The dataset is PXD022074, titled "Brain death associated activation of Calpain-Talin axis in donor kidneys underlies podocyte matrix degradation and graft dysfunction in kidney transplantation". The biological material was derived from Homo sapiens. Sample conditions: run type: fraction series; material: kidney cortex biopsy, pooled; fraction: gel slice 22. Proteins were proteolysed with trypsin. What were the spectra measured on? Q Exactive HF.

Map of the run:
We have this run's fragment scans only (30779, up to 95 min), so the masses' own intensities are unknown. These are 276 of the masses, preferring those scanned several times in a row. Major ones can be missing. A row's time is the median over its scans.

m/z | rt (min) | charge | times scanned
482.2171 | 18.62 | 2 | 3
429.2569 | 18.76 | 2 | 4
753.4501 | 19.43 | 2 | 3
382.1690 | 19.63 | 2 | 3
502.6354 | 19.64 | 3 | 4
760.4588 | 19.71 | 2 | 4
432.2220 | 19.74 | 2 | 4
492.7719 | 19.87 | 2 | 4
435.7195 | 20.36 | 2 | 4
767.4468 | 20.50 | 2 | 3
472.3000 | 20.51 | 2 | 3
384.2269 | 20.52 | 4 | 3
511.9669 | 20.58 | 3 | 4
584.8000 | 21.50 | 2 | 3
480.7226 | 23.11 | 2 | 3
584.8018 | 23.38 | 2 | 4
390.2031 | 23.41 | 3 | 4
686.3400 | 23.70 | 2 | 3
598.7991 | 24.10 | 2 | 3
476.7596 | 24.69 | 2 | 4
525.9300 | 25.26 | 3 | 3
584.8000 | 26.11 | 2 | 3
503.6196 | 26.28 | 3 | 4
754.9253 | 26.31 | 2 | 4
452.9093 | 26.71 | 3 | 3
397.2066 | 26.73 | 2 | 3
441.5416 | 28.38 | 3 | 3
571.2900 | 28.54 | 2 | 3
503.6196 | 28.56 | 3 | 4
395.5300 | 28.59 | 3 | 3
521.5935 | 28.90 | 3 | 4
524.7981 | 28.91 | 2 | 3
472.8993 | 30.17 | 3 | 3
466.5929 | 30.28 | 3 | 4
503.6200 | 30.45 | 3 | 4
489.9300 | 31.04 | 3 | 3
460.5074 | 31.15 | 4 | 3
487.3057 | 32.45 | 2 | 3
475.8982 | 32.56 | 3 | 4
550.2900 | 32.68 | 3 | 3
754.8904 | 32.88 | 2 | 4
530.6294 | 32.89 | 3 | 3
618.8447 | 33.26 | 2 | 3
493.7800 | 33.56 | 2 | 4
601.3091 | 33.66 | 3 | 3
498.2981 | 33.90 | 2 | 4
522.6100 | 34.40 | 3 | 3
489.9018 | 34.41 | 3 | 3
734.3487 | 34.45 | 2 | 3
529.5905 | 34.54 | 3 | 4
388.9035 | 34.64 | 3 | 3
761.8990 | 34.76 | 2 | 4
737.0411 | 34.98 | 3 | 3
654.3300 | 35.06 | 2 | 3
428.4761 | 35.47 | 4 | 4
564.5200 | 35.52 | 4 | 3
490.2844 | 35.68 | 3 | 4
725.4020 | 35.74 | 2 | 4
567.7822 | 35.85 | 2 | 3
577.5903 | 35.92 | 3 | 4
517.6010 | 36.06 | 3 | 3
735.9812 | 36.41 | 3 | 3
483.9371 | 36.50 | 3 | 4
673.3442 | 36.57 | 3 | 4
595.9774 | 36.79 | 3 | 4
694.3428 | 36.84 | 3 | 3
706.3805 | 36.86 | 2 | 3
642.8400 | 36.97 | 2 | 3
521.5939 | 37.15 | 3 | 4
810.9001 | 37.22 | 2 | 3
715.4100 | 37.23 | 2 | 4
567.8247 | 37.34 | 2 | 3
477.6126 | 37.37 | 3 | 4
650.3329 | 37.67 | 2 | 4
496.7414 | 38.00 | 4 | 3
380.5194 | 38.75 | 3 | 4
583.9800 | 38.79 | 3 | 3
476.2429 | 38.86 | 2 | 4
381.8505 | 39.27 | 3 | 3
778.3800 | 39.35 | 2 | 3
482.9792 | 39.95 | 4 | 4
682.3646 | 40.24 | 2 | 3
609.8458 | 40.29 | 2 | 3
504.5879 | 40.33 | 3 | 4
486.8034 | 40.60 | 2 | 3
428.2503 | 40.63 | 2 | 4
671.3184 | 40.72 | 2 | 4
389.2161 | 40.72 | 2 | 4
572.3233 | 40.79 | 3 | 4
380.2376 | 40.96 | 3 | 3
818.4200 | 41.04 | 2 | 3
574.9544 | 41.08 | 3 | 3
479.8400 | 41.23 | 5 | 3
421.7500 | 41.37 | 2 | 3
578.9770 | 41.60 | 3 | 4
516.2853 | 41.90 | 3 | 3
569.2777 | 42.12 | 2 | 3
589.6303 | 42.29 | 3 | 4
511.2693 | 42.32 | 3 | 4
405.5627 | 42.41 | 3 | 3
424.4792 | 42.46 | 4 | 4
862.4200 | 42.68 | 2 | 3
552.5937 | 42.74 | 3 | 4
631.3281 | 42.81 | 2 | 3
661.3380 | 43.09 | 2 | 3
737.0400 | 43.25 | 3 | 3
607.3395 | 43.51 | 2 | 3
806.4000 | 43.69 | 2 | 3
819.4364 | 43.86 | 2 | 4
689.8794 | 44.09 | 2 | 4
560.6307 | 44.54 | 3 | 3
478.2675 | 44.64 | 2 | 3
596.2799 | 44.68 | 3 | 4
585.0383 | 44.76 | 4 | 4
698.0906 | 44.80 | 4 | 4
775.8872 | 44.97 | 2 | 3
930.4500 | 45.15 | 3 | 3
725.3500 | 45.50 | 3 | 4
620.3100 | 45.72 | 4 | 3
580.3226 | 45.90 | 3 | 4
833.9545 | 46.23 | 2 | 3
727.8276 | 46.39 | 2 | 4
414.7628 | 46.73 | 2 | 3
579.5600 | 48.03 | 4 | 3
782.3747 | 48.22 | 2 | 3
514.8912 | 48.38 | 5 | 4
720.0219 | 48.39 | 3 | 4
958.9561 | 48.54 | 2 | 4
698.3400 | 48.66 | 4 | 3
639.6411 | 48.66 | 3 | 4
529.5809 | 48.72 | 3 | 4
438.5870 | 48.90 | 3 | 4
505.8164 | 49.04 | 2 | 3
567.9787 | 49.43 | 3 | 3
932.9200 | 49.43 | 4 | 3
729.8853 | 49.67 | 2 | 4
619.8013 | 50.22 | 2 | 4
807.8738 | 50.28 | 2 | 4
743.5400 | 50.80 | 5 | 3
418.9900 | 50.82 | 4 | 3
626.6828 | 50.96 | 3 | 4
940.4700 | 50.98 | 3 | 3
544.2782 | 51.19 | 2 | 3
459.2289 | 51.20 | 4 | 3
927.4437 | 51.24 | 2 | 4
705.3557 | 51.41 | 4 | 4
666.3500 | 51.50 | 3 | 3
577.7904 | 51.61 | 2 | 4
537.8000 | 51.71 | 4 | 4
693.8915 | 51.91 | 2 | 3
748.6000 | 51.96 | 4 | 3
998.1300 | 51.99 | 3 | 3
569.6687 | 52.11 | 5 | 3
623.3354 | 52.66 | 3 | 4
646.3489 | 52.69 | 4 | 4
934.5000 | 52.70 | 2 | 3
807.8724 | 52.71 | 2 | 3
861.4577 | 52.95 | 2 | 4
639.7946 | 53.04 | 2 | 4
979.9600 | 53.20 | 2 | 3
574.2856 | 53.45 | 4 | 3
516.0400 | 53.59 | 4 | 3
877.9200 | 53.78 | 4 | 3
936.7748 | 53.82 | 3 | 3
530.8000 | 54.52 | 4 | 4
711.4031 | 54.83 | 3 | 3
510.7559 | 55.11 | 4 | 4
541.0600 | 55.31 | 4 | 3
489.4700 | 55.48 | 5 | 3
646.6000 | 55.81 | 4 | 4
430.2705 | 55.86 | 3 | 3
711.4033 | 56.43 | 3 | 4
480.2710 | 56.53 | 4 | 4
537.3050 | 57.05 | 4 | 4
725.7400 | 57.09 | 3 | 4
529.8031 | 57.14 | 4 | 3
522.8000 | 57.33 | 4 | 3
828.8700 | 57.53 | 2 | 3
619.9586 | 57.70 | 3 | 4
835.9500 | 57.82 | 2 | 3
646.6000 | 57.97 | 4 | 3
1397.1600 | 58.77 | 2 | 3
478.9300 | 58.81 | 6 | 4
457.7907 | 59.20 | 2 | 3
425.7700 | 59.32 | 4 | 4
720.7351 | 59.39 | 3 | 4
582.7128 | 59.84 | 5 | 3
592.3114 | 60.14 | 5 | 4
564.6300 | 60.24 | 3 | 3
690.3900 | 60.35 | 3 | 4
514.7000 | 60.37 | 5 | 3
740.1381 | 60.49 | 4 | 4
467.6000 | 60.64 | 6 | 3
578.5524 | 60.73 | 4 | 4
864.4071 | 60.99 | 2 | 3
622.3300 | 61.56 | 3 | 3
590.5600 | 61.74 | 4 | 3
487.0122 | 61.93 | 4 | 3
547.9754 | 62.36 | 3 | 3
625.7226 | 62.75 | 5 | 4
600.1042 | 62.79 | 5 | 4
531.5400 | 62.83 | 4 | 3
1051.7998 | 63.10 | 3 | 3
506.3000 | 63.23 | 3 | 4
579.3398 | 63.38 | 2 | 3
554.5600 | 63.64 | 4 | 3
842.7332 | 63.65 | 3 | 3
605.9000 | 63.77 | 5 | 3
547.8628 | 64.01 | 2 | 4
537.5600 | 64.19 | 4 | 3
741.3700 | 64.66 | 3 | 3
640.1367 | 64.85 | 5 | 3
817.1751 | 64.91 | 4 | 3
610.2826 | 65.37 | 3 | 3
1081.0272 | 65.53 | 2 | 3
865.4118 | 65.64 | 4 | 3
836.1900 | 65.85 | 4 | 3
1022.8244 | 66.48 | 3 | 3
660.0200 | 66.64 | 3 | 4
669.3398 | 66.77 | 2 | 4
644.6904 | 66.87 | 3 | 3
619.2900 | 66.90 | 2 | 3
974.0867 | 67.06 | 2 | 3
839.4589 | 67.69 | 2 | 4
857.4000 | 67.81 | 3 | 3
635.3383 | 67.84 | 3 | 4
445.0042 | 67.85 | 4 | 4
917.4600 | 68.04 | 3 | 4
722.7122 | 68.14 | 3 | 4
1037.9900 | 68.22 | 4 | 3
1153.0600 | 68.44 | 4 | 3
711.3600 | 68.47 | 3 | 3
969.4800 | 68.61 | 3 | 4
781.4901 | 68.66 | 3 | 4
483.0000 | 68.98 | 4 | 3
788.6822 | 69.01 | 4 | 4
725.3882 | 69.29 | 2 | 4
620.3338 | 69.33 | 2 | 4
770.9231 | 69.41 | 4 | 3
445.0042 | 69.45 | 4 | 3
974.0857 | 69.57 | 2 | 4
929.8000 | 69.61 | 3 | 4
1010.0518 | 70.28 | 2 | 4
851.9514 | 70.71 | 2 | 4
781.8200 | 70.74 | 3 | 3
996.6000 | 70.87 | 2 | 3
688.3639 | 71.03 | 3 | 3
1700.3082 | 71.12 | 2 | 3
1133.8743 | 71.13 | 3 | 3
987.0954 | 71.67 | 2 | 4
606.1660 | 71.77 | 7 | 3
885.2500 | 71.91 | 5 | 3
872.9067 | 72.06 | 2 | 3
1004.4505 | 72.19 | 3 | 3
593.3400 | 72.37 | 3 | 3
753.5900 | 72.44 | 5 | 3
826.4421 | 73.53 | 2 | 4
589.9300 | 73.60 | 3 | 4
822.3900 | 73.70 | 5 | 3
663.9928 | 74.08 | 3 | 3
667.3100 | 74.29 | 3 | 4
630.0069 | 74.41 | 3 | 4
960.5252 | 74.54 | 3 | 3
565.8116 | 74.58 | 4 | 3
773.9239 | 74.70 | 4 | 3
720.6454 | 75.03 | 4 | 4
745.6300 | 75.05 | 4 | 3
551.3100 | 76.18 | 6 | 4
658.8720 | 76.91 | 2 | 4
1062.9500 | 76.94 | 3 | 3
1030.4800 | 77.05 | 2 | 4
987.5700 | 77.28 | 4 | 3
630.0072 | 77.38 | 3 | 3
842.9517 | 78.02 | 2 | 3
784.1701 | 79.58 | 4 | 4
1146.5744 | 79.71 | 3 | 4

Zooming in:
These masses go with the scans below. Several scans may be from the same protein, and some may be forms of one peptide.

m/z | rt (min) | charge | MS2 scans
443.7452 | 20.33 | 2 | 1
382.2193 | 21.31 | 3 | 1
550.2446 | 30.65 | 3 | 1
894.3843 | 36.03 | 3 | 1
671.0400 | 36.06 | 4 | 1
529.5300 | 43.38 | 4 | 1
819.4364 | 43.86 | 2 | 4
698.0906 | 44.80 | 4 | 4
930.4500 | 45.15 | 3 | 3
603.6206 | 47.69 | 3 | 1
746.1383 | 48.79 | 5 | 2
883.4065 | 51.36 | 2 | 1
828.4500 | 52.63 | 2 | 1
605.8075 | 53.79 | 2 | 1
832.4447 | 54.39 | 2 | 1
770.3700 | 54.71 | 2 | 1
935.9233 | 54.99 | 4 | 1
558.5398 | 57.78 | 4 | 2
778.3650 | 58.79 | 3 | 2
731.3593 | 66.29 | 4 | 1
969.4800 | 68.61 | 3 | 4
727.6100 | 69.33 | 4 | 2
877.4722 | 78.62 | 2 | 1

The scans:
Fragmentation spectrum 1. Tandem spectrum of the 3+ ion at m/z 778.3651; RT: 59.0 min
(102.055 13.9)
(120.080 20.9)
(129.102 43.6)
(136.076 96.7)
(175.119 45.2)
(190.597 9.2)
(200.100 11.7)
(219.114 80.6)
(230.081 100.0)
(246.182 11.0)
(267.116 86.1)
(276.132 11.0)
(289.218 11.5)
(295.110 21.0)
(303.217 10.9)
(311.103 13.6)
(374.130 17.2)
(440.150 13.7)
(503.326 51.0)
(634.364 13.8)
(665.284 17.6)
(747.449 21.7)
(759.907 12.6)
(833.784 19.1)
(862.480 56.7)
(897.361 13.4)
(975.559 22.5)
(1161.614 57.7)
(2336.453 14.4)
Suggested sequence: YM(+15.99)EFDLNNEGEIDLMSLKR (confidence 99%)
Protein: Allograft inflammatory factor 1-like (AIF1L, Q9BQI0)
Peaks accounted for:
(102.055 13.9) = Imm-E
(120.080 20.9) = Imm-F
(129.102 43.6) = ?
(136.076 96.7) = Imm-Y
(175.119 45.2) = y1
(190.597 9.2) = ?
(200.100 11.7) = ?
(219.114 80.6) = ?
(230.081 100.0) = ?
(246.182 11.0) = ?
(267.116 86.1) = ?
(276.132 11.0) = ?
(289.218 11.5) = ?
(295.110 21.0) = ?
(303.217 10.9) = y2
(311.103 13.6) = b2
(374.130 17.2) = ?
(440.150 13.7) = b3
(503.326 51.0) = y4
(634.364 13.8) = y5
(665.284 17.6) = ?
(747.449 21.7) = y6
(759.907 12.6) = ?
(833.784 19.1) = ?
(862.480 56.7) = y7
(897.361 13.4) = ?
(975.559 22.5) = y8
(1161.614 57.7) = y10
(2336.453 14.4) = ?

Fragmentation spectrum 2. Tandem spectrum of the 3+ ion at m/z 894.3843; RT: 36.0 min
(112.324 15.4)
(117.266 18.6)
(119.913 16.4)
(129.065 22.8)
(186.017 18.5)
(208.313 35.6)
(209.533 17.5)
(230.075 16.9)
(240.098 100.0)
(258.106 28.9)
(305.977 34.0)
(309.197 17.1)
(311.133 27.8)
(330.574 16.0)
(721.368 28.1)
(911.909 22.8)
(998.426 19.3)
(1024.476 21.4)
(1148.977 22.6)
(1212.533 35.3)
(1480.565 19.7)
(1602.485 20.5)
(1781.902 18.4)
Suggested sequence: EQAGGDATENFEDVGHSTDAREMSK (confidence 60%)
Protein: Cytochrome b5 (CYB5A, P00167), if the peptide is right
Peaks accounted for:
(112.324 15.4) = ?
(117.266 18.6) = ?
(119.913 16.4) = ?
(129.065 22.8) = int. AG
(186.017 18.5) = ?
(208.313 35.6) = ?
(209.533 17.5) = ?
(230.075 16.9) = ?
(240.098 100.0) = b2-H2O
(258.106 28.9) = b2
(305.977 34.0) = ?
(309.197 17.1) = ?
(311.133 27.8) = b3-H2O
(330.574 16.0) = ?
(721.368 28.1) = y6
(911.909 22.8) = y16^2
(998.426 19.3) = ?
(1024.476 21.4) = y9
(1148.977 22.6) = ?
(1212.533 35.3) = y23^2
(1480.565 19.7) = ?
(1602.485 20.5) = ?
(1781.902 18.4) = ?

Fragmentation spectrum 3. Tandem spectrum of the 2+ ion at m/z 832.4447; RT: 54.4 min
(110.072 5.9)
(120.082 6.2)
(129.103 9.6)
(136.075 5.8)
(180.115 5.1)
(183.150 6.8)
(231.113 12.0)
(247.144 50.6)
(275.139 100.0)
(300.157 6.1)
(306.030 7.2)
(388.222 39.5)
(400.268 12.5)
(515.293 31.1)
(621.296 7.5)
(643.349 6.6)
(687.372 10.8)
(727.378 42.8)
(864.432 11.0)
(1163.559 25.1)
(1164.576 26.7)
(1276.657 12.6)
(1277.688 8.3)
Suggested sequence: (+26.02)-TFIIGELHPDDRPK (confidence 90%)
Protein: Cytochrome b5 (CYB5A, P00167)
Peaks accounted for:
(110.072 5.9) = Imm-H
(120.082 6.2) = Imm-F
(129.103 9.6) = y1-H2O
(136.075 5.8) = ?
(180.115 5.1) = ?
(183.150 6.8) = ?
(231.113 12.0) = ?
(247.144 50.6) = a2
(275.139 100.0) = b2
(300.157 6.1) = int. IGE
(306.030 7.2) = ?
(388.222 39.5) = b3
(400.268 12.5) = y3
(515.293 31.1) = y4
(621.296 7.5) = ?
(643.349 6.6) = ?
(687.372 10.8) = b6
(727.378 42.8) = y6
(864.432 11.0) = y7
(1163.559 25.1) = ?
(1164.576 26.7) = ?
(1276.657 12.6) = y11
(1277.688 8.3) = ?

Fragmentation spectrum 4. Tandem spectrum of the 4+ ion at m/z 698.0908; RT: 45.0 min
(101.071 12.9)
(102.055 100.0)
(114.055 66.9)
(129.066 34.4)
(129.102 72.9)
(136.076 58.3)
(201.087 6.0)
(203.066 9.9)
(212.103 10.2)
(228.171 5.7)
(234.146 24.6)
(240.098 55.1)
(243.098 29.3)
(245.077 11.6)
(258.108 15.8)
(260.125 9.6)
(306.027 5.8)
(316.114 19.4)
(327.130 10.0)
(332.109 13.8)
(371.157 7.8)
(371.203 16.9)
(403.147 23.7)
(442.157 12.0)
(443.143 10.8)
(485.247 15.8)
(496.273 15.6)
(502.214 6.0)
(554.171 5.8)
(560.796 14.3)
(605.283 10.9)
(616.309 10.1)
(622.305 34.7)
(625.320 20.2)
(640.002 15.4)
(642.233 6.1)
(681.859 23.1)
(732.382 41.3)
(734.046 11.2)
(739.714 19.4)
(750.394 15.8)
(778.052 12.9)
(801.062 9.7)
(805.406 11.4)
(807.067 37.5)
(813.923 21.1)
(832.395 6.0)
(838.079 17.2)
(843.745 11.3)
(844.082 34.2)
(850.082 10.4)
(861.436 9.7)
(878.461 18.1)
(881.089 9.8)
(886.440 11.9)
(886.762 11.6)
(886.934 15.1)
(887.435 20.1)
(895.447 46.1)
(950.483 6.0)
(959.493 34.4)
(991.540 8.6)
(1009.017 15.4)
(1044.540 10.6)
Suggested sequence: (+42.01)-AEQSDEAVKYYTLEEIQKHNHSK (confidence 99%)
Protein: Cytochrome b5 (CYB5A, P00167)
Peaks accounted for:
(101.071 12.9) = Imm-Q
(102.055 100.0) = Imm-E
(114.055 66.9) = b1
(129.066 34.4) = ?
(129.102 72.9) = y1-H2O
(136.076 58.3) = Imm-Y
(201.087 6.0) = int. EA
(203.066 9.9) = int. SD
(212.103 10.2) = ?
(228.171 5.7) = int. VK
(234.146 24.6) = y2
(240.098 55.1) = int. EQ-H2O
(243.098 29.3) = b2
(245.077 11.6) = int. DE
(258.108 15.8) = int. EQ
(260.125 9.6) = ?
(306.027 5.8) = ?
(316.114 19.4) = int. DEA
(327.130 10.0) = ?
(332.109 13.8) = int. SDE
(371.157 7.8) = b3
(371.203 16.9) = y3
(403.147 23.7) = int. SDEA
(442.157 12.0) = ?
(443.143 10.8) = ?
(485.247 15.8) = y4
(496.273 15.6) = y8^2
(502.214 6.0) = ?
(554.171 5.8) = ?
(560.796 14.3) = y9^2
(605.283 10.9) = y5-NH3
(616.309 10.1) = y10-H2O^2
(622.305 34.7) = y5
(625.320 20.2) = y10^2
(640.002 15.4) = y15^3
(642.233 6.1) = ?
(681.859 23.1) = y11^2
(732.382 41.3) = y12^2
(734.046 11.2) = ?
(739.714 19.4) = y18^3
(750.394 15.8) = y6
(778.052 12.9) = y19^3
(801.062 9.7) = ?
(805.406 11.4) = y13-NH3^2
(807.067 37.5) = ?
(813.923 21.1) = y13^2
(832.395 6.0) = ?
(838.079 17.2) = ?
(843.745 11.3) = ?
(844.082 34.2) = ?
(850.082 10.4) = ?
(861.436 9.7) = y7-NH3
(878.461 18.1) = y7
(881.089 9.8) = ?
(886.440 11.9) = y14-H2O^2
(886.762 11.6) = ?
(886.934 15.1) = y14-NH3^2
(887.435 20.1) = y14-NH3^2+i
(895.447 46.1) = y14^2
(950.483 6.0) = y15-H2O^2
(959.493 34.4) = y15^2
(991.540 8.6) = y8
(1009.017 15.4) = y16^2
(1044.540 10.6) = y17^2

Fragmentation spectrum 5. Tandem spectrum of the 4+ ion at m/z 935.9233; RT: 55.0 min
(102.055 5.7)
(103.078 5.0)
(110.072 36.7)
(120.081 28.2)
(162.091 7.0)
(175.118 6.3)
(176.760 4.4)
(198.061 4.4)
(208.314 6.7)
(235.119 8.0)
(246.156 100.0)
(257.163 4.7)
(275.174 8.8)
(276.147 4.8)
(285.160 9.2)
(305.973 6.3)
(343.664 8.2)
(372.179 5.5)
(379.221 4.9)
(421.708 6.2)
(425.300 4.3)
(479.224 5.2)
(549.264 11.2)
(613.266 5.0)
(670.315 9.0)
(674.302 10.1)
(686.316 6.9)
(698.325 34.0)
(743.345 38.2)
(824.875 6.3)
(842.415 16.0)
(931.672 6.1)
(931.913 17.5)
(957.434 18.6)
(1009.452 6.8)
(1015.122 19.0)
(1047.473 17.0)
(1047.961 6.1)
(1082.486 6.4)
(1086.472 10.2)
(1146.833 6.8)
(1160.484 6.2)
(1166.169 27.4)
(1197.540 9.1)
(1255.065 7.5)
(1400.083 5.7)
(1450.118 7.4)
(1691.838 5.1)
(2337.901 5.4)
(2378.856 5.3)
Suggested sequence: (+42.01)-FLEEHPGGEEVLREQAGGDATENFEDVGHSTDAR (confidence 35%)
Protein: Cytochrome b5 (CYB5A, P00167), if the peptide is right
Peaks accounted for:
(102.055 5.7) = Imm-E
(103.078 5.0) = ?
(110.072 36.7) = Imm-H
(120.081 28.2) = Imm-F
(162.091 7.0) = a1
(175.118 6.3) = y1
(176.760 4.4) = ?
(198.061 4.4) = ?
(208.314 6.7) = ?
(235.119 8.0) = int. HP
(246.156 100.0) = y2
(257.163 4.7) = ?
(275.174 8.8) = a2
(276.147 4.8) = ?
(285.160 9.2) = b2-H2O
(305.973 6.3) = ?
(343.664 8.2) = y6^2
(372.179 5.5) = y7^2
(379.221 4.9) = ?
(421.708 6.2) = y8^2
(425.300 4.3) = ?
(479.224 5.2) = y9^2
(549.264 11.2) = y5
(613.266 5.0) = ?
(670.315 9.0) = a5
(674.302 10.1) = y12^2
(686.316 6.9) = y6
(698.325 34.0) = b5
(743.345 38.2) = y7
(824.875 6.3) = y15^2
(842.415 16.0) = y8
(931.672 6.1) = parent-NH3^4
(931.913 17.5) = ?
(957.434 18.6) = y9
(1009.452 6.8) = ?
(1015.122 19.0) = y29^3
(1047.473 17.0) = ?
(1047.961 6.1) = ?
(1082.486 6.4) = b20^2
(1086.472 10.2) = y10
(1146.833 6.8) = y32^3
(1160.484 6.2) = ?
(1166.169 27.4) = ?
(1197.540 9.1) = b22^2
(1255.065 7.5) = ?
(1400.083 5.7) = ?
(1450.118 7.4) = b26^2
(1691.838 5.1) = ?
(2337.901 5.4) = ?
(2378.856 5.3) = ?

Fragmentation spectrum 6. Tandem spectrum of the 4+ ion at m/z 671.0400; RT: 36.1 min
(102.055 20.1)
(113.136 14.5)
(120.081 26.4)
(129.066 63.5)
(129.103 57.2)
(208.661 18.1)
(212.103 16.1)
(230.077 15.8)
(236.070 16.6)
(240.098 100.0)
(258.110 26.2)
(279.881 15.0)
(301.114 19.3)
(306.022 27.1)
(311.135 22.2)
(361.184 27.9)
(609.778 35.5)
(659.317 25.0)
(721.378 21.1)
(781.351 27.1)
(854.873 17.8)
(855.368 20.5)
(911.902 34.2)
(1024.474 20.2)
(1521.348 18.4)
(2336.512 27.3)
Suggested sequence: EQAGGDATENFEDVGHSTDAREMSK (confidence 90%)
Protein: Cytochrome b5 (CYB5A, P00167)
Peaks accounted for:
(102.055 20.1) = a1
(113.136 14.5) = ?
(120.081 26.4) = Imm-F
(129.066 63.5) = int. AG
(129.103 57.2) = y1-H2O
(208.661 18.1) = ?
(212.103 16.1) = ?
(230.077 15.8) = int. GGD
(236.070 16.6) = ?
(240.098 100.0) = b2-H2O
(258.110 26.2) = b2
(279.881 15.0) = ?
(301.114 19.3) = int. AGGD
(306.022 27.1) = ?
(311.135 22.2) = b3-H2O
(361.184 27.9) = y6^2
(609.778 35.5) = y11^2
(659.317 25.0) = y12^2
(721.378 21.1) = y6
(781.351 27.1) = y14^2
(854.873 17.8) = y15^2
(855.368 20.5) = y15^2+i
(911.902 34.2) = y16^2
(1024.474 20.2) = y9
(1521.348 18.4) = ?
(2336.512 27.3) = ?

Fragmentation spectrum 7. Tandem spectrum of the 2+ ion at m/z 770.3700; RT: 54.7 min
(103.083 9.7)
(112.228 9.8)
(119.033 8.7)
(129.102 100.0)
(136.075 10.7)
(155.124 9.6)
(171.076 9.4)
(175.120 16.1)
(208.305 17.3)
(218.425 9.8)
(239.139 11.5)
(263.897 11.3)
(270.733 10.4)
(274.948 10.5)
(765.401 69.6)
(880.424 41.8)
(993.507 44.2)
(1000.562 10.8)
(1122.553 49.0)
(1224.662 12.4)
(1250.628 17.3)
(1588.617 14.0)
Suggested sequence: EC(+57.02)KELDGLWSFR (confidence 99%)
Protein: Beta-glucuronidase (GUSB, P08236)
Peaks accounted for:
(103.083 9.7) = ?
(112.228 9.8) = ?
(119.033 8.7) = ?
(129.102 100.0) = ?
(136.075 10.7) = ?
(155.124 9.6) = ?
(171.076 9.4) = ?
(175.120 16.1) = y1
(208.305 17.3) = ?
(218.425 9.8) = ?
(239.139 11.5) = ?
(263.897 11.3) = ?
(270.733 10.4) = ?
(274.948 10.5) = ?
(765.401 69.6) = y6
(880.424 41.8) = y7
(993.507 44.2) = y8
(1000.562 10.8) = ?
(1122.553 49.0) = y9
(1224.662 12.4) = ?
(1250.628 17.3) = y10
(1588.617 14.0) = ?

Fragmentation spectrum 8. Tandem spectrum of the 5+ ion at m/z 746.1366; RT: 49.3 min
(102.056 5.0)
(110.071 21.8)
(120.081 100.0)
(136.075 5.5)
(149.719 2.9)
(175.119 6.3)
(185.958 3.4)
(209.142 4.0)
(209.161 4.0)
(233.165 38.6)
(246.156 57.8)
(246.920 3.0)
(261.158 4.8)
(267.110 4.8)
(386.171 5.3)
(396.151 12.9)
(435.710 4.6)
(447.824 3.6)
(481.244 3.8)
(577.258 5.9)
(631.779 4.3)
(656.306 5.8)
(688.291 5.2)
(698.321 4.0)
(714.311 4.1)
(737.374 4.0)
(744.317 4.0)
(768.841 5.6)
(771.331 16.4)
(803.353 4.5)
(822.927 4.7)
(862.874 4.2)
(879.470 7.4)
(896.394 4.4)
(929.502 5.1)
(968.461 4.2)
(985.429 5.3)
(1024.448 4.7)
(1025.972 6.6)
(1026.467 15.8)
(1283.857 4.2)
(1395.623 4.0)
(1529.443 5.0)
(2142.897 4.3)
Suggested sequence: FLEEHPGGEEVLREQAGGDATENFEDVGHS(+27.99)TDAR (confidence 25%); alternatively FLEEHPGGEEVLREQAGGDATENFEDVGHST(+27.99)DAR (confidence 10%)
The fragments leave the site open.
Protein: Cytochrome b5 (CYB5A, P00167), if the peptide is right
Peaks accounted for (first sequence):
(102.056 5.0) = Imm-E
(110.071 21.8) = Imm-H
(120.081 100.0) = Imm-F
(136.075 5.5) = ?
(149.719 2.9) = ?
(175.119 6.3) = y1
(185.958 3.4) = ?
(209.142 4.0) = ?
(209.161 4.0) = ?
(233.165 38.6) = a2
(246.156 57.8) = y2
(246.920 3.0) = ?
(261.158 4.8) = b2
(267.110 4.8) = int. EH
(386.171 5.3) = y7^2
(396.151 12.9) = int. EEH
(435.710 4.6) = y8^2
(447.824 3.6) = ?
(481.244 3.8) = ?
(577.258 5.9) = y5
(631.779 4.3) = ?
(656.306 5.8) = b5
(688.291 5.2) = y12^2
(698.321 4.0) = ?
(714.311 4.1) = y6
(737.374 4.0) = ?
(744.317 4.0) = y13-NH3^2
(768.841 5.6) = ?
(771.331 16.4) = y7
(803.353 4.5) = y14^2
(822.927 4.7) = ?
(862.874 4.2) = ?
(879.470 7.4) = ?
(896.394 4.4) = ?
(929.502 5.1) = ?
(968.461 4.2) = b18^2
(985.429 5.3) = y9
(1024.448 4.7) = y29^3
(1025.972 6.6) = b19^2
(1026.467 15.8) = b19^2+i
(1283.857 4.2) = ?
(1395.623 4.0) = ?
(1529.443 5.0) = ?
(2142.897 4.3) = ?

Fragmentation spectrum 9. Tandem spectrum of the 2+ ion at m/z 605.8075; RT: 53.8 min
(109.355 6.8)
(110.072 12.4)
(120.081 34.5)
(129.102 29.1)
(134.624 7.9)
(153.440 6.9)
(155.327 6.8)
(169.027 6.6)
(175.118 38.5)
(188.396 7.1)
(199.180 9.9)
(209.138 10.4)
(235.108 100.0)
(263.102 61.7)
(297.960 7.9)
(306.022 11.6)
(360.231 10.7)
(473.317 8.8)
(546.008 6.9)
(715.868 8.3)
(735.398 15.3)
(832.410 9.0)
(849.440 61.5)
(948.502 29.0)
Suggested sequence: DFVNMMLGKR (confidence 99%)
Protein: Allograft inflammatory factor 1-like (AIF1L, Q9BQI0)
Peaks accounted for:
(109.355 6.8) = ?
(110.072 12.4) = ?
(120.081 34.5) = Imm-F
(129.102 29.1) = ?
(134.624 7.9) = ?
(153.440 6.9) = ?
(155.327 6.8) = ?
(169.027 6.6) = ?
(175.118 38.5) = y1
(188.396 7.1) = ?
(199.180 9.9) = ?
(209.138 10.4) = ?
(235.108 100.0) = a2
(263.102 61.7) = b2
(297.960 7.9) = ?
(306.022 11.6) = ?
(360.231 10.7) = y3
(473.317 8.8) = y4
(546.008 6.9) = ?
(715.868 8.3) = ?
(735.398 15.3) = y6
(832.410 9.0) = y7-NH3
(849.440 61.5) = y7
(948.502 29.0) = y8

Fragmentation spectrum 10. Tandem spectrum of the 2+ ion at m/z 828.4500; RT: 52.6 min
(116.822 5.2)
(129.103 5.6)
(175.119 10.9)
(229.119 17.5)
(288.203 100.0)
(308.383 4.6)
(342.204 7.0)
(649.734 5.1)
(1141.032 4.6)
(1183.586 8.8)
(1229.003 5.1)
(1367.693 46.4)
Suggested sequence: EVILPERWTQDLR picked at isotope +1 (confidence 90%)
Protein: Beta-glucuronidase (GUSB, P08236)
Peaks accounted for:
(116.822 5.2) = ?
(129.103 5.6) = ?
(175.119 10.9) = y1
(229.119 17.5) = b2
(288.203 100.0) = y2
(308.383 4.6) = ?
(342.204 7.0) = b3
(649.734 5.1) = ?
(1141.032 4.6) = ?
(1183.586 8.8) = y9-NH3
(1229.003 5.1) = ?
(1367.693 46.4) = b11

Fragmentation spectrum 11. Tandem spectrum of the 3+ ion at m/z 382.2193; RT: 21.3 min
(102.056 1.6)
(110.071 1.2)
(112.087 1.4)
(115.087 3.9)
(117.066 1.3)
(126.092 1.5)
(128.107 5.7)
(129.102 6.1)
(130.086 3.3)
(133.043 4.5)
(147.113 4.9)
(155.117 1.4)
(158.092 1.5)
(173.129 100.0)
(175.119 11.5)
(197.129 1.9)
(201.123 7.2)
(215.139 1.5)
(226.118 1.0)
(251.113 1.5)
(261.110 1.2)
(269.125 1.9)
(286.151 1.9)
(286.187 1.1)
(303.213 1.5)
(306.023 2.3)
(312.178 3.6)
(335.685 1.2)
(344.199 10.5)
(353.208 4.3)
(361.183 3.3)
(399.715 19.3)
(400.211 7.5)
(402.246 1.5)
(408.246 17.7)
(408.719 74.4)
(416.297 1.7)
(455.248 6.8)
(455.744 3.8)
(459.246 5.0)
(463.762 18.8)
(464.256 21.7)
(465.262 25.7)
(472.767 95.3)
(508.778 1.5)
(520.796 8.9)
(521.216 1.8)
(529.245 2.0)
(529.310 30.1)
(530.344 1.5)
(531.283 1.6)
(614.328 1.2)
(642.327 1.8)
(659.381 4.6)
Suggested sequence: SLERENIRK (confidence 99%)
Protein: Protein FAM136A (FAM136A, Q96C01)
Peaks accounted for:
(102.056 1.6) = Imm-E
(110.071 1.2) = ?
(112.087 1.4) = Imm-R-NH3
(115.087 3.9) = ?
(117.066 1.3) = ?
(126.092 1.5) = ?
(128.107 5.7) = ?
(129.102 6.1) = y1-H2O
(130.086 3.3) = y1-NH3
(133.043 4.5) = ?
(147.113 4.9) = y1
(155.117 1.4) = ?
(158.092 1.5) = ?
(173.129 100.0) = a2
(175.119 11.5) = ?
(197.129 1.9) = ?
(201.123 7.2) = b2
(215.139 1.5) = ?
(226.118 1.0) = ?
(251.113 1.5) = ?
(261.110 1.2) = ?
(269.125 1.9) = ?
(286.151 1.9) = int. ER
(286.187 1.1) = y2-NH3
(303.213 1.5) = y2
(306.023 2.3) = ?
(312.178 3.6) = ?
(335.685 1.2) = ?
(344.199 10.5) = ?
(353.208 4.3) = y8^3
(361.183 3.3) = ?
(399.715 19.3) = ?
(400.211 7.5) = ?
(402.246 1.5) = ?
(408.246 17.7) = y6^2
(408.719 74.4) = ?
(416.297 1.7) = y3
(455.248 6.8) = ?
(455.744 3.8) = ?
(459.246 5.0) = ?
(463.762 18.8) = y7-H2O^2
(464.256 21.7) = y7-NH3^2
(465.262 25.7) = ?
(472.767 95.3) = y7^2
(508.778 1.5) = ?
(520.796 8.9) = y8-NH3^2
(521.216 1.8) = ?
(529.245 2.0) = ?
(529.310 30.1) = y8^2
(530.344 1.5) = y4
(531.283 1.6) = ?
(614.328 1.2) = ?
(642.327 1.8) = ?
(659.381 4.6) = y5

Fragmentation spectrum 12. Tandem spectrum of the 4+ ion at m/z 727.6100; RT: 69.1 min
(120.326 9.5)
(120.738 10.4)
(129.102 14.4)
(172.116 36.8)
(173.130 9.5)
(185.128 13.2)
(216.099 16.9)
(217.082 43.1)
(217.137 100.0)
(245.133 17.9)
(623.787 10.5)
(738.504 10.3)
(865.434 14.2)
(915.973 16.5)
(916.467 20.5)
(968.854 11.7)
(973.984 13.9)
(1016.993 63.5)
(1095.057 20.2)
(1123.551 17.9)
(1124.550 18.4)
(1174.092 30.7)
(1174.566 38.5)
Suggested sequence: MISEVTGGVSDTISYRDFVNMMLGKR picked at isotope +1 (confidence 90%)
Protein: Allograft inflammatory factor 1-like (AIF1L, Q9BQI0)
Peaks accounted for:
(120.326 9.5) = ?
(120.738 10.4) = ?
(129.102 14.4) = ?
(172.116 36.8) = ?
(173.130 9.5) = ?
(185.128 13.2) = ?
(216.099 16.9) = int. TGG
(217.082 43.1) = int. SE
(217.137 100.0) = a2
(245.133 17.9) = b2
(623.787 10.5) = ?
(738.504 10.3) = ?
(865.434 14.2) = y14^2
(915.973 16.5) = y15^2
(916.467 20.5) = y15^2+i
(968.854 11.7) = ?
(973.984 13.9) = ?
(1016.993 63.5) = y17^2
(1095.057 20.2) = y19^2
(1123.551 17.9) = y20^2
(1124.550 18.4) = ?
(1174.092 30.7) = y21^2
(1174.566 38.5) = ?

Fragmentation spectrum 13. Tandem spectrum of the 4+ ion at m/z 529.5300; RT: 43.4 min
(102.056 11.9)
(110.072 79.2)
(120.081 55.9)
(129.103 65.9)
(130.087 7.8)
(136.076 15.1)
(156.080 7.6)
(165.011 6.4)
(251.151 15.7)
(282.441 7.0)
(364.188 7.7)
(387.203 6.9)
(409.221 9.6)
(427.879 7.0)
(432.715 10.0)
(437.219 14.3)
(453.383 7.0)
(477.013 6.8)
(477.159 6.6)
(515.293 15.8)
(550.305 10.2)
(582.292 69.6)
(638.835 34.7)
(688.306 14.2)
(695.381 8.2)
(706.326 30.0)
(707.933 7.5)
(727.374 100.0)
Suggested sequence: EMSKTFIIGELHPDDRPK picked at isotope +2 (confidence 90%)
Protein: Cytochrome b5 (CYB5A, P00167)
Peaks accounted for:
(102.056 11.9) = a1
(110.072 79.2) = Imm-H
(120.081 55.9) = Imm-F
(129.103 65.9) = y1-H2O
(130.087 7.8) = y1-NH3
(136.076 15.1) = ?
(156.080 7.6) = ?
(165.011 6.4) = ?
(251.151 15.7) = int. LH
(282.441 7.0) = ?
(364.188 7.7) = y6^2
(387.203 6.9) = ?
(409.221 9.6) = ?
(427.879 7.0) = ?
(432.715 10.0) = y7^2
(437.219 14.3) = ?
(453.383 7.0) = ?
(477.013 6.8) = ?
(477.159 6.6) = ?
(515.293 15.8) = y4
(550.305 10.2) = ?
(582.292 69.6) = y10^2
(638.835 34.7) = y11^2
(688.306 14.2) = ?
(695.381 8.2) = y12^2
(706.326 30.0) = b6-H2O
(707.933 7.5) = ?
(727.374 100.0) = y6

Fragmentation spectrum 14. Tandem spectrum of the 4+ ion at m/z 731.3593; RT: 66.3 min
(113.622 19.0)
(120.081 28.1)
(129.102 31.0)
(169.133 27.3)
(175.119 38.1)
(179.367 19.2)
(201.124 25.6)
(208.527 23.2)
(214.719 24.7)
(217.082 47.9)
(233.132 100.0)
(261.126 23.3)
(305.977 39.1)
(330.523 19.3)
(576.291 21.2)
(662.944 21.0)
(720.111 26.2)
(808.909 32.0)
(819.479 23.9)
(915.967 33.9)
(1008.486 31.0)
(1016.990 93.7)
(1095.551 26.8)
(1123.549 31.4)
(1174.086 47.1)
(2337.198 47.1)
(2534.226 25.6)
Suggested sequence: M(+15.99)ISEVTGGVSDTISYRDFVNMMLGKR (confidence 90%)
Protein: Allograft inflammatory factor 1-like (AIF1L, Q9BQI0)
Peaks accounted for:
(113.622 19.0) = ?
(120.081 28.1) = Imm-F
(129.102 31.0) = ?
(169.133 27.3) = ?
(175.119 38.1) = y1
(179.367 19.2) = ?
(201.124 25.6) = int. IS
(208.527 23.2) = ?
(214.719 24.7) = ?
(217.082 47.9) = int. SE
(233.132 100.0) = a2
(261.126 23.3) = b2
(305.977 39.1) = ?
(330.523 19.3) = ?
(576.291 21.2) = ?
(662.944 21.0) = ?
(720.111 26.2) = ?
(808.909 32.0) = y13^2
(819.479 23.9) = ?
(915.967 33.9) = y15^2
(1008.486 31.0) = y17-NH3^2
(1016.990 93.7) = y17^2
(1095.551 26.8) = ?
(1123.549 31.4) = y20^2
(1174.086 47.1) = y21^2
(2337.198 47.1) = ?
(2534.226 25.6) = ?

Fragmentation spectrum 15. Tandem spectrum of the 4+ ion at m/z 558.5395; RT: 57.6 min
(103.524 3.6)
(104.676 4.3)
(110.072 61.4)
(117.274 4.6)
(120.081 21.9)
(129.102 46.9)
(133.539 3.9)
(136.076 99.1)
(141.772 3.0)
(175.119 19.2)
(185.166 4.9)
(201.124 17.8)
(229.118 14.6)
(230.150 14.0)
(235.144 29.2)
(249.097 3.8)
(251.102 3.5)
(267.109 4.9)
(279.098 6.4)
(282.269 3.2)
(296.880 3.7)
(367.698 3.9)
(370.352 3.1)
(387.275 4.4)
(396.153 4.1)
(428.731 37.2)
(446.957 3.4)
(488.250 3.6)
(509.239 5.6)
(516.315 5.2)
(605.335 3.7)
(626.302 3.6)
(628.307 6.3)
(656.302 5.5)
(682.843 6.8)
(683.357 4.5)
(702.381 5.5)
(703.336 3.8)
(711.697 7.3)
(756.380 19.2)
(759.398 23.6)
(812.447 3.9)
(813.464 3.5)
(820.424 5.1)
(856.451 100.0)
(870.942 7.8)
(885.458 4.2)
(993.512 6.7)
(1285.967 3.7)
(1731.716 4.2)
Suggested sequence: VYDLTKFLEEHPGGEEVLR (confidence 99%)
Protein: Cytochrome b5 (CYB5A, P00167)
Peaks accounted for:
(103.524 3.6) = ?
(104.676 4.3) = ?
(110.072 61.4) = Imm-H
(117.274 4.6) = ?
(120.081 21.9) = Imm-F
(129.102 46.9) = ?
(133.539 3.9) = ?
(136.076 99.1) = Imm-Y
(141.772 3.0) = ?
(175.119 19.2) = y1
(185.166 4.9) = ?
(201.124 17.8) = int. DL-CO
(229.118 14.6) = int. DL
(230.150 14.0) = int. TK
(235.144 29.2) = a2
(249.097 3.8) = int. EH-H2O
(251.102 3.5) = int. YD-CO
(267.109 4.9) = int. EH
(279.098 6.4) = int. YD
(282.269 3.2) = ?
(296.880 3.7) = ?
(367.698 3.9) = ?
(370.352 3.1) = ?
(387.275 4.4) = y3
(396.153 4.1) = int. EEH
(428.731 37.2) = y8^2
(446.957 3.4) = ?
(488.250 3.6) = y9-H2O^2
(509.239 5.6) = int. LEEH
(516.315 5.2) = y4
(605.335 3.7) = ?
(626.302 3.6) = y11^2
(628.307 6.3) = ?
(656.302 5.5) = ?
(682.843 6.8) = y12^2
(683.357 4.5) = ?
(702.381 5.5) = y6
(703.336 3.8) = ?
(711.697 7.3) = ?
(756.380 19.2) = y13^2
(759.398 23.6) = y7
(812.447 3.9) = ?
(813.464 3.5) = ?
(820.424 5.1) = y14^2
(856.451 100.0) = y8
(870.942 7.8) = y15^2
(885.458 4.2) = ?
(993.512 6.7) = y9
(1285.967 3.7) = ?
(1731.716 4.2) = ?

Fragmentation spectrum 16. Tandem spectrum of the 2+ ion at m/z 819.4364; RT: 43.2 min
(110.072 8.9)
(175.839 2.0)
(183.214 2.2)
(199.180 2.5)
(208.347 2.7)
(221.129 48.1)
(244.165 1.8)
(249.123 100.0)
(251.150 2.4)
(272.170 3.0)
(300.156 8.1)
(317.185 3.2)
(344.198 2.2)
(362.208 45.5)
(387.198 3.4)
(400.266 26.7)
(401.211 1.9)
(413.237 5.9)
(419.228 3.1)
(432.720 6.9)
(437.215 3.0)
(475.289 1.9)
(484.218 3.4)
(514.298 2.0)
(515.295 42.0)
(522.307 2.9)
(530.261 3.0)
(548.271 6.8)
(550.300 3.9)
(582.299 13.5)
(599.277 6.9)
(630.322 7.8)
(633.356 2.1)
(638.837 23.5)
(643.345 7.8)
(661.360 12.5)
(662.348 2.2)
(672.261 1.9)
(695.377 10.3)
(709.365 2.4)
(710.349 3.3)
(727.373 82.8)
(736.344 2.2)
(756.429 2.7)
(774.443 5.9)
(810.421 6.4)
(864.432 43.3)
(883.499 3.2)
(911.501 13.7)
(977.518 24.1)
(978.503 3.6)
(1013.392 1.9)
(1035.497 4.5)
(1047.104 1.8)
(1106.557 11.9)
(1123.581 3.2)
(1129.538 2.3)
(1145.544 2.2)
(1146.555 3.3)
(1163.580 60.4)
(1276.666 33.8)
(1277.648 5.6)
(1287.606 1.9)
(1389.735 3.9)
Relative to scan 3, the neutral mass is about 26.02 Da lighter. Shared peaks include that scan's y3, y4, y6, y7 and y11. Shifted by that mass: scan 3's b2 to 249.123, b3 to 362.208, b6 to 661.360.
Suggested sequence: TFIIGELHPDDRPK (confidence 99%)
Protein: Cytochrome b5 (CYB5A, P00167)
Peaks accounted for:
(110.072 8.9) = Imm-H
(175.839 2.0) = ?
(183.214 2.2) = ?
(199.180 2.5) = ?
(208.347 2.7) = ?
(221.129 48.1) = a2
(244.165 1.8) = y2
(249.123 100.0) = b2
(251.150 2.4) = int. LH
(272.170 3.0) = ?
(300.156 8.1) = int. IGE
(317.185 3.2) = ?
(344.198 2.2) = b3-H2O
(362.208 45.5) = b3
(387.198 3.4) = ?
(400.266 26.7) = y3
(401.211 1.9) = ?
(413.237 5.9) = int. IIGE
(419.228 3.1) = ?
(432.720 6.9) = y7^2
(437.215 3.0) = int. GELH
(475.289 1.9) = b4
(484.218 3.4) = int. PDDR
(514.298 2.0) = b5-H2O
(515.295 42.0) = y4
(522.307 2.9) = ?
(530.261 3.0) = ?
(548.271 6.8) = ?
(550.300 3.9) = ?
(582.299 13.5) = y10^2
(599.277 6.9) = ?
(630.322 7.8) = y5
(633.356 2.1) = ?
(638.837 23.5) = y11^2
(643.345 7.8) = b6-H2O
(661.360 12.5) = b6
(662.348 2.2) = ?
(672.261 1.9) = ?
(695.377 10.3) = y12^2
(709.365 2.4) = y6-H2O
(710.349 3.3) = y6-NH3
(727.373 82.8) = y6
(736.344 2.2) = ?
(756.429 2.7) = b7-H2O
(774.443 5.9) = b7
(810.421 6.4) = ?
(864.432 43.3) = y7
(883.499 3.2) = a8
(911.501 13.7) = b8
(977.518 24.1) = y8
(978.503 3.6) = ?
(1013.392 1.9) = ?
(1035.497 4.5) = ?
(1047.104 1.8) = ?
(1106.557 11.9) = y9
(1123.581 3.2) = b10
(1129.538 2.3) = ?
(1145.544 2.2) = ?
(1146.555 3.3) = y10-NH3
(1163.580 60.4) = y10
(1276.666 33.8) = y11
(1277.648 5.6) = ?
(1287.606 1.9) = ?
(1389.735 3.9) = ?

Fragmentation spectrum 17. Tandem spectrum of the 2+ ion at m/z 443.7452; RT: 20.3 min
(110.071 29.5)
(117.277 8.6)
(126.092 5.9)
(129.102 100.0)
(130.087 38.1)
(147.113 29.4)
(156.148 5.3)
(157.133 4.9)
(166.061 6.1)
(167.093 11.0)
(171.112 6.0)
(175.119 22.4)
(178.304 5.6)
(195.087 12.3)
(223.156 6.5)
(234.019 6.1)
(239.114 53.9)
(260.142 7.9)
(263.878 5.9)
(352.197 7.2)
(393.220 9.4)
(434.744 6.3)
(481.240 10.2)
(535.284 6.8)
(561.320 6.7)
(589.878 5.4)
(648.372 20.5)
Suggested sequence: THLEMKK (confidence 98%)
Protein: Allograft inflammatory factor 1-like (AIF1L, Q9BQI0)
Peaks accounted for:
(110.071 29.5) = Imm-H
(117.277 8.6) = ?
(126.092 5.9) = ?
(129.102 100.0) = y1-H2O
(130.087 38.1) = y1-NH3
(147.113 29.4) = y1
(156.148 5.3) = ?
(157.133 4.9) = ?
(166.061 6.1) = ?
(167.093 11.0) = ?
(171.112 6.0) = ?
(175.119 22.4) = ?
(178.304 5.6) = ?
(195.087 12.3) = ?
(223.156 6.5) = ?
(234.019 6.1) = ?
(239.114 53.9) = b2
(260.142 7.9) = int. MK
(263.878 5.9) = ?
(352.197 7.2) = b3
(393.220 9.4) = y6^2
(434.744 6.3) = ?
(481.240 10.2) = b4
(535.284 6.8) = y4
(561.320 6.7) = ?
(589.878 5.4) = ?
(648.372 20.5) = y5

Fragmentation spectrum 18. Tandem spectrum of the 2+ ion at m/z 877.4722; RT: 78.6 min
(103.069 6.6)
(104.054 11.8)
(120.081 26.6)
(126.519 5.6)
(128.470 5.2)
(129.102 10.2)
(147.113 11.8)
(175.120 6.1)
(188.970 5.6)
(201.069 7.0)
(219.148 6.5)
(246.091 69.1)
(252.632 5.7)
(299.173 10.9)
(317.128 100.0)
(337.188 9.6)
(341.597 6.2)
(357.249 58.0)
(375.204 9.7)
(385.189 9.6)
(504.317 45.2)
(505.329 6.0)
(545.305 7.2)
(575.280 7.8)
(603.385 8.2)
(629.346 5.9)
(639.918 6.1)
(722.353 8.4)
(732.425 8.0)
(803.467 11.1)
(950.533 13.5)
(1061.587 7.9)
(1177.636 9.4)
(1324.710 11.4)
Suggested sequence: MNALFVQFAEVFPLK (confidence 99%)
Protein: Transmembrane protein 35B (TMEM35B, Q8NCS4)
Peaks accounted for:
(103.069 6.6) = ?
(104.054 11.8) = Imm-M
(120.081 26.6) = Imm-F
(126.519 5.6) = ?
(128.470 5.2) = ?
(129.102 10.2) = y1-H2O
(147.113 11.8) = y1
(175.120 6.1) = ?
(188.970 5.6) = ?
(201.069 7.0) = ?
(219.148 6.5) = ?
(246.091 69.1) = b2
(252.632 5.7) = ?
(299.173 10.9) = int. NAL
(317.128 100.0) = b3
(337.188 9.6) = ?
(341.597 6.2) = ?
(357.249 58.0) = y3
(375.204 9.7) = int. FVQ
(385.189 9.6) = ?
(504.317 45.2) = y4
(505.329 6.0) = ?
(545.305 7.2) = ?
(575.280 7.8) = ?
(603.385 8.2) = y5
(629.346 5.9) = ?
(639.918 6.1) = ?
(722.353 8.4) = ?
(732.425 8.0) = y6
(803.467 11.1) = y7
(950.533 13.5) = y8
(1061.587 7.9) = ?
(1177.636 9.4) = ?
(1324.710 11.4) = ?

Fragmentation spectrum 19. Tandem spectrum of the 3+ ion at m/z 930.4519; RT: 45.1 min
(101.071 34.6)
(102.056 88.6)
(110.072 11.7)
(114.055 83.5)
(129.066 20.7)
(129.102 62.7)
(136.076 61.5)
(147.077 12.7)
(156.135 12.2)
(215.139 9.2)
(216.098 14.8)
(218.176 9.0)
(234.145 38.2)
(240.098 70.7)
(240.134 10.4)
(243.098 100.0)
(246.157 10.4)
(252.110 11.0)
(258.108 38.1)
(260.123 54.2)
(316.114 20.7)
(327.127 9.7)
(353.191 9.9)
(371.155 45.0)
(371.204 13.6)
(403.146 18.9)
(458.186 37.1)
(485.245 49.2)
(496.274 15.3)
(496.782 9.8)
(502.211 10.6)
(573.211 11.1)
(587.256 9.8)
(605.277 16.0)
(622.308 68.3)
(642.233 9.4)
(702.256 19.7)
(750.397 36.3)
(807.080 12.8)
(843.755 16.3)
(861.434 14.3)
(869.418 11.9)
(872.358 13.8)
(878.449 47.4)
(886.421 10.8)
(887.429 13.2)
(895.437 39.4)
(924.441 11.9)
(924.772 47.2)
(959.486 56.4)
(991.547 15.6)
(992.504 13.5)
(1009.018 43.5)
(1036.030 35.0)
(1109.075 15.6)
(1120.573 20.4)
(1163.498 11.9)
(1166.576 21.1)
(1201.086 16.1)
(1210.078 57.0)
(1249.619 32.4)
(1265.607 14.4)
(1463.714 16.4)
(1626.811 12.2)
Same neutral mass as scan 4, at another charge and at about the same time. Shared peaks include that scan's y5, y6, y7, y8, y8^2, y14^2, y15^2 and y16^2.
Suggested sequence: (+42.01)-AEQSDEAVKYYTLEEIQKHNHSK (confidence 99%)
Protein: Cytochrome b5 (CYB5A, P00167)
Peaks accounted for:
(101.071 34.6) = Imm-Q
(102.056 88.6) = Imm-E
(110.072 11.7) = Imm-H
(114.055 83.5) = b1
(129.066 20.7) = ?
(129.102 62.7) = y1-H2O
(136.076 61.5) = Imm-Y
(147.077 12.7) = ?
(156.135 12.2) = ?
(215.139 9.2) = int. TL
(216.098 14.8) = int. QS
(218.176 9.0) = ?
(234.145 38.2) = y2
(240.098 70.7) = int. EQ-H2O
(240.134 10.4) = ?
(243.098 100.0) = b2
(246.157 10.4) = ?
(252.110 11.0) = int. HN
(258.108 38.1) = int. EQ
(260.123 54.2) = ?
(316.114 20.7) = int. DEA
(327.127 9.7) = ?
(353.191 9.9) = y3-H2O
(371.155 45.0) = b3
(371.204 13.6) = y3
(403.146 18.9) = int. SDEA
(458.186 37.1) = b4
(485.245 49.2) = y4
(496.274 15.3) = y8^2
(496.782 9.8) = ?
(502.211 10.6) = ?
(573.211 11.1) = b5
(587.256 9.8) = ?
(605.277 16.0) = y5-NH3
(622.308 68.3) = y5
(642.233 9.4) = ?
(702.256 19.7) = b6
(750.397 36.3) = y6
(807.080 12.8) = ?
(843.755 16.3) = ?
(861.434 14.3) = y7-NH3
(869.418 11.9) = ?
(872.358 13.8) = b8
(878.449 47.4) = y7
(886.421 10.8) = ?
(887.429 13.2) = ?
(895.437 39.4) = y14^2
(924.441 11.9) = parent-H2O^3
(924.772 47.2) = parent-NH3^3
(959.486 56.4) = y15^2
(991.547 15.6) = y8
(992.504 13.5) = ?
(1009.018 43.5) = y16^2
(1036.030 35.0) = y17-NH3^2
(1109.075 15.6) = y18^2
(1120.573 20.4) = y9
(1163.498 11.9) = ?
(1166.576 21.1) = y19^2
(1201.086 16.1) = b20-H2O^2
(1210.078 57.0) = b20^2
(1249.619 32.4) = y10
(1265.607 14.4) = y21-NH3^2
(1463.714 16.4) = ?
(1626.811 12.2) = y13

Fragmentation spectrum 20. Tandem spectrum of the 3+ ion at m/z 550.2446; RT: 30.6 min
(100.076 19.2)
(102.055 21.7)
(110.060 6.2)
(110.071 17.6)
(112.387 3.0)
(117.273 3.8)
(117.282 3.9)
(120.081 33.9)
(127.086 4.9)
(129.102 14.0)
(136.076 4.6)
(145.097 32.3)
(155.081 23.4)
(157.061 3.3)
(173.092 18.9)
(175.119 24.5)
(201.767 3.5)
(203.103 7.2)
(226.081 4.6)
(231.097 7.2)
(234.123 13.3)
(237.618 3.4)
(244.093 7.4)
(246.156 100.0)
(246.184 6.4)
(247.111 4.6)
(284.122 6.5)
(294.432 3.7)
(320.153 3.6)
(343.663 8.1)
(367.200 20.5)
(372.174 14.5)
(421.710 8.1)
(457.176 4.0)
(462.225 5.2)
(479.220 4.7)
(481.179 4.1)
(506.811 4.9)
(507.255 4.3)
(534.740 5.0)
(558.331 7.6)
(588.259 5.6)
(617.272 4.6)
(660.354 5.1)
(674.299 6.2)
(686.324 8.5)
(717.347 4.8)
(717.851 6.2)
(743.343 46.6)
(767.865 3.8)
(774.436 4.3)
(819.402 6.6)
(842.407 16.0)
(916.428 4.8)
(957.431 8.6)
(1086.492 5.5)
Suggested sequence: ATENFEDVGHSTDAR (confidence 99%)
Protein: Cytochrome b5 (CYB5A, P00167)
Peaks accounted for:
(100.076 19.2) = ?
(102.055 21.7) = Imm-E
(110.060 6.2) = ?
(110.071 17.6) = Imm-H
(112.387 3.0) = ?
(117.273 3.8) = ?
(117.282 3.9) = ?
(120.081 33.9) = Imm-F
(127.086 4.9) = ?
(129.102 14.0) = ?
(136.076 4.6) = ?
(145.097 32.3) = a2
(155.081 23.4) = b2-H2O
(157.061 3.3) = ?
(173.092 18.9) = b2
(175.119 24.5) = y1
(201.767 3.5) = ?
(203.103 7.2) = int. TE-CO
(226.081 4.6) = int. EN-H2O
(231.097 7.2) = int. TE
(234.123 13.3) = ?
(237.618 3.4) = ?
(244.093 7.4) = int. EN
(246.156 100.0) = y2
(246.184 6.4) = ?
(247.111 4.6) = ?
(284.122 6.5) = b3-H2O
(294.432 3.7) = ?
(320.153 3.6) = ?
(343.663 8.1) = y6^2
(367.200 20.5) = ?
(372.174 14.5) = y7^2
(421.710 8.1) = y8^2
(457.176 4.0) = ?
(462.225 5.2) = y4
(479.220 4.7) = y9^2
(481.179 4.1) = ?
(506.811 4.9) = ?
(507.255 4.3) = ?
(534.740 5.0) = y10-H2O^2
(558.331 7.6) = ?
(588.259 5.6) = ?
(617.272 4.6) = y11^2
(660.354 5.1) = ?
(674.299 6.2) = y12^2
(686.324 8.5) = y6
(717.347 4.8) = ?
(717.851 6.2) = ?
(743.343 46.6) = y7
(767.865 3.8) = ?
(774.436 4.3) = ?
(819.402 6.6) = ?
(842.407 16.0) = y8
(916.428 4.8) = ?
(957.431 8.6) = y9
(1086.492 5.5) = y10

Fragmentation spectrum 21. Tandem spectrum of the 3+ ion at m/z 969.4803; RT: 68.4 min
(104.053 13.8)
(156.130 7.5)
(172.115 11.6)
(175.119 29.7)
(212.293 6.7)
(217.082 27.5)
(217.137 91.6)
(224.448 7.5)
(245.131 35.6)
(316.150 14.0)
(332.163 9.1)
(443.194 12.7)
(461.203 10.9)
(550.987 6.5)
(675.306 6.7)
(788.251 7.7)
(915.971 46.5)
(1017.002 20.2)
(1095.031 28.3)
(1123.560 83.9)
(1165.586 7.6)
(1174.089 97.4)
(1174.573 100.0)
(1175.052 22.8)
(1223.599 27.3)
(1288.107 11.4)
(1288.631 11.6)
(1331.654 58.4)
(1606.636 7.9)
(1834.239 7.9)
Relative to scan 14, this peptide measures about 15.99 Da lighter. The peaks in common include that scan's y1, y15^2, y17^2, y20^2 and y21^2. Shifted by that mass: that scan's b2 to 245.131.
Suggested sequence: MISEVTGGVSDTISYRDFVNMMLGKR (confidence 90%)
Protein: Allograft inflammatory factor 1-like (AIF1L, Q9BQI0)
Peaks accounted for:
(104.053 13.8) = Imm-M
(156.130 7.5) = ?
(172.115 11.6) = ?
(175.119 29.7) = y1
(212.293 6.7) = ?
(217.082 27.5) = int. SE
(217.137 91.6) = a2
(224.448 7.5) = ?
(245.131 35.6) = b2
(316.150 14.0) = int. SEV
(332.163 9.1) = b3
(443.194 12.7) = b4-H2O
(461.203 10.9) = b4
(550.987 6.5) = ?
(675.306 6.7) = ?
(788.251 7.7) = ?
(915.971 46.5) = y15^2
(1017.002 20.2) = y17^2
(1095.031 28.3) = y19^2
(1123.560 83.9) = y20^2
(1165.586 7.6) = y21-NH3^2
(1174.089 97.4) = y21^2
(1174.573 100.0) = ?
(1175.052 22.8) = ?
(1223.599 27.3) = y22^2
(1288.107 11.4) = ?
(1288.631 11.6) = ?
(1331.654 58.4) = y24^2
(1606.636 7.9) = ?
(1834.239 7.9) = ?

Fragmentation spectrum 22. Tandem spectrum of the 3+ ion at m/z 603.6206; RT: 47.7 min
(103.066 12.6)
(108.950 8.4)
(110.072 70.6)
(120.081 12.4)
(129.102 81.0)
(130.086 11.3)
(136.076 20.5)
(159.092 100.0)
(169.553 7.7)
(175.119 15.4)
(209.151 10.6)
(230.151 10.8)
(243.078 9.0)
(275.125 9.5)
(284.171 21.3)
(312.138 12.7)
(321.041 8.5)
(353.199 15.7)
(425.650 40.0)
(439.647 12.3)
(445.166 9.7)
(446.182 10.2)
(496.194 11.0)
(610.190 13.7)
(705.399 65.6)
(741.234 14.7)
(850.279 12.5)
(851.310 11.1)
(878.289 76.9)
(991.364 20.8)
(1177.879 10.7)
Suggested sequence: C(+39.99)VDDHMHLIPTMTKK (confidence 40%)
Protein: Protein FAM136A (FAM136A, Q96C01), if the peptide is right
Peaks accounted for:
(103.066 12.6) = ?
(108.950 8.4) = ?
(110.072 70.6) = Imm-H
(120.081 12.4) = ?
(129.102 81.0) = y1-H2O
(130.086 11.3) = y1-NH3
(136.076 20.5) = ?
(159.092 100.0) = ?
(169.553 7.7) = ?
(175.119 15.4) = ?
(209.151 10.6) = ?
(230.151 10.8) = int. TK
(243.078 9.0) = b2
(275.125 9.5) = ?
(284.171 21.3) = ?
(312.138 12.7) = ?
(321.041 8.5) = ?
(353.199 15.7) = y6^2
(425.650 40.0) = ?
(439.647 12.3) = b7^2
(445.166 9.7) = ?
(446.182 10.2) = ?
(496.194 11.0) = b8^2
(610.190 13.7) = b5
(705.399 65.6) = y6
(741.234 14.7) = b6
(850.279 12.5) = ?
(851.310 11.1) = ?
(878.289 76.9) = b7
(991.364 20.8) = b8
(1177.879 10.7) = ?

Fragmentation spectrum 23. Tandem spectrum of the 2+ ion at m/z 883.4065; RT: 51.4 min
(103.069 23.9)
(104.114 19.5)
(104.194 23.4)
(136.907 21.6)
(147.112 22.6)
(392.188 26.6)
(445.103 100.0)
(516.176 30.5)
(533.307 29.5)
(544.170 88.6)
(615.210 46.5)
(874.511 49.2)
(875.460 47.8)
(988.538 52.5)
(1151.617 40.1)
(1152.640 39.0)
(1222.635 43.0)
Suggested sequence: C(+39.99)ADDVAYINVETKER (confidence 35%)
Protein: GSK3B-interacting protein (GSKIP, Q9P0R6), if the peptide is right
Peaks accounted for:
(103.069 23.9) = ?
(104.114 19.5) = ?
(104.194 23.4) = ?
(136.907 21.6) = ?
(147.112 22.6) = ?
(392.188 26.6) = ?
(445.103 100.0) = b4
(516.176 30.5) = a5
(533.307 29.5) = y4
(544.170 88.6) = b5
(615.210 46.5) = b6
(874.511 49.2) = ?
(875.460 47.8) = y7
(988.538 52.5) = y8
(1151.617 40.1) = y9
(1152.640 39.0) = ?
(1222.635 43.0) = y10

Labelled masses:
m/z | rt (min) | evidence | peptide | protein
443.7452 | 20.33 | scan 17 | THLEMKK | AIF1L
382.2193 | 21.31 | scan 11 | SLERENIRK | FAM136A
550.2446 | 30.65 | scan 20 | ATENFEDVGHSTDAR | CYB5A
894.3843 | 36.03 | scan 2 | EQAGGDATENFEDVGHSTDAREMSK (uncertain) | CYB5A, if the peptide is right
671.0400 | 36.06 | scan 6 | EQAGGDATENFEDVGHSTDAREMSK | CYB5A
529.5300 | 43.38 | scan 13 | EMSKTFIIGELHPDDRPK picked at isotope +2 | CYB5A
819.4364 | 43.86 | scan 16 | TFIIGELHPDDRPK | CYB5A
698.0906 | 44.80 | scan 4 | (+42.01)-AEQSDEAVKYYTLEEIQKHNHSK | CYB5A
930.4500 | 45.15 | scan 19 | (+42.01)-AEQSDEAVKYYTLEEIQKHNHSK | CYB5A
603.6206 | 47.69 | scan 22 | C(+39.99)VDDHMHLIPTMTKK (only a guess) | FAM136A, if the peptide is right
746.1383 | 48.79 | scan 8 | FLEEHPGGEEVLREQAGGDATENFEDVGHS(+27.99)TDAR (only a guess) | CYB5A, if the peptide is right
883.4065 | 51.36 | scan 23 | C(+39.99)ADDVAYINVETKER (only a guess) | GSKIP, if the peptide is right
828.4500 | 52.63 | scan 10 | EVILPERWTQDLR picked at isotope +1 | GUSB
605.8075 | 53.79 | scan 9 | DFVNMMLGKR | AIF1L
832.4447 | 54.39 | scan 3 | (+26.02)-TFIIGELHPDDRPK | CYB5A
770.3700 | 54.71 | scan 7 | EC(+57.02)KELDGLWSFR | GUSB
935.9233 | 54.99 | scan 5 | (+42.01)-FLEEHPGGEEVLREQAGGDATENFEDVGHSTDAR (only a guess) | CYB5A, if the peptide is right
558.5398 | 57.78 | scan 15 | VYDLTKFLEEHPGGEEVLR | CYB5A
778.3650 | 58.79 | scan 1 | YM(+15.99)EFDLNNEGEIDLMSLKR | AIF1L
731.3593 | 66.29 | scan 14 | M(+15.99)ISEVTGGVSDTISYRDFVNMMLGKR | AIF1L
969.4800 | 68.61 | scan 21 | MISEVTGGVSDTISYRDFVNMMLGKR | AIF1L
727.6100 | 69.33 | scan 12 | MISEVTGGVSDTISYRDFVNMMLGKR picked at isotope +1 | AIF1L
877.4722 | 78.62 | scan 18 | MNALFVQFAEVFPLK | TMEM35B

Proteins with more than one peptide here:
- Scans 1, 9, 12, 14, 17 and 21: 4 peptides of Allograft inflammatory factor 1-like (AIF1L, Q9BQI0). These scans cover residues 56-74 and 84-116 of its 150 residues.
- Scans 3, 4, 6, 13, 15, 16, 19 and 20: 6 peptides of Cytochrome b5 (CYB5A, P00167). These scans cover residues 2-24 and 34-91 of its 134 residues. Scans 2, 5 and 8 may belong here too.
- Scans 7 and 10: 2 peptides of Beta-glucuronidase (GUSB, P08236). These scans cover residues 37-48 and 104-116 of its 651 residues.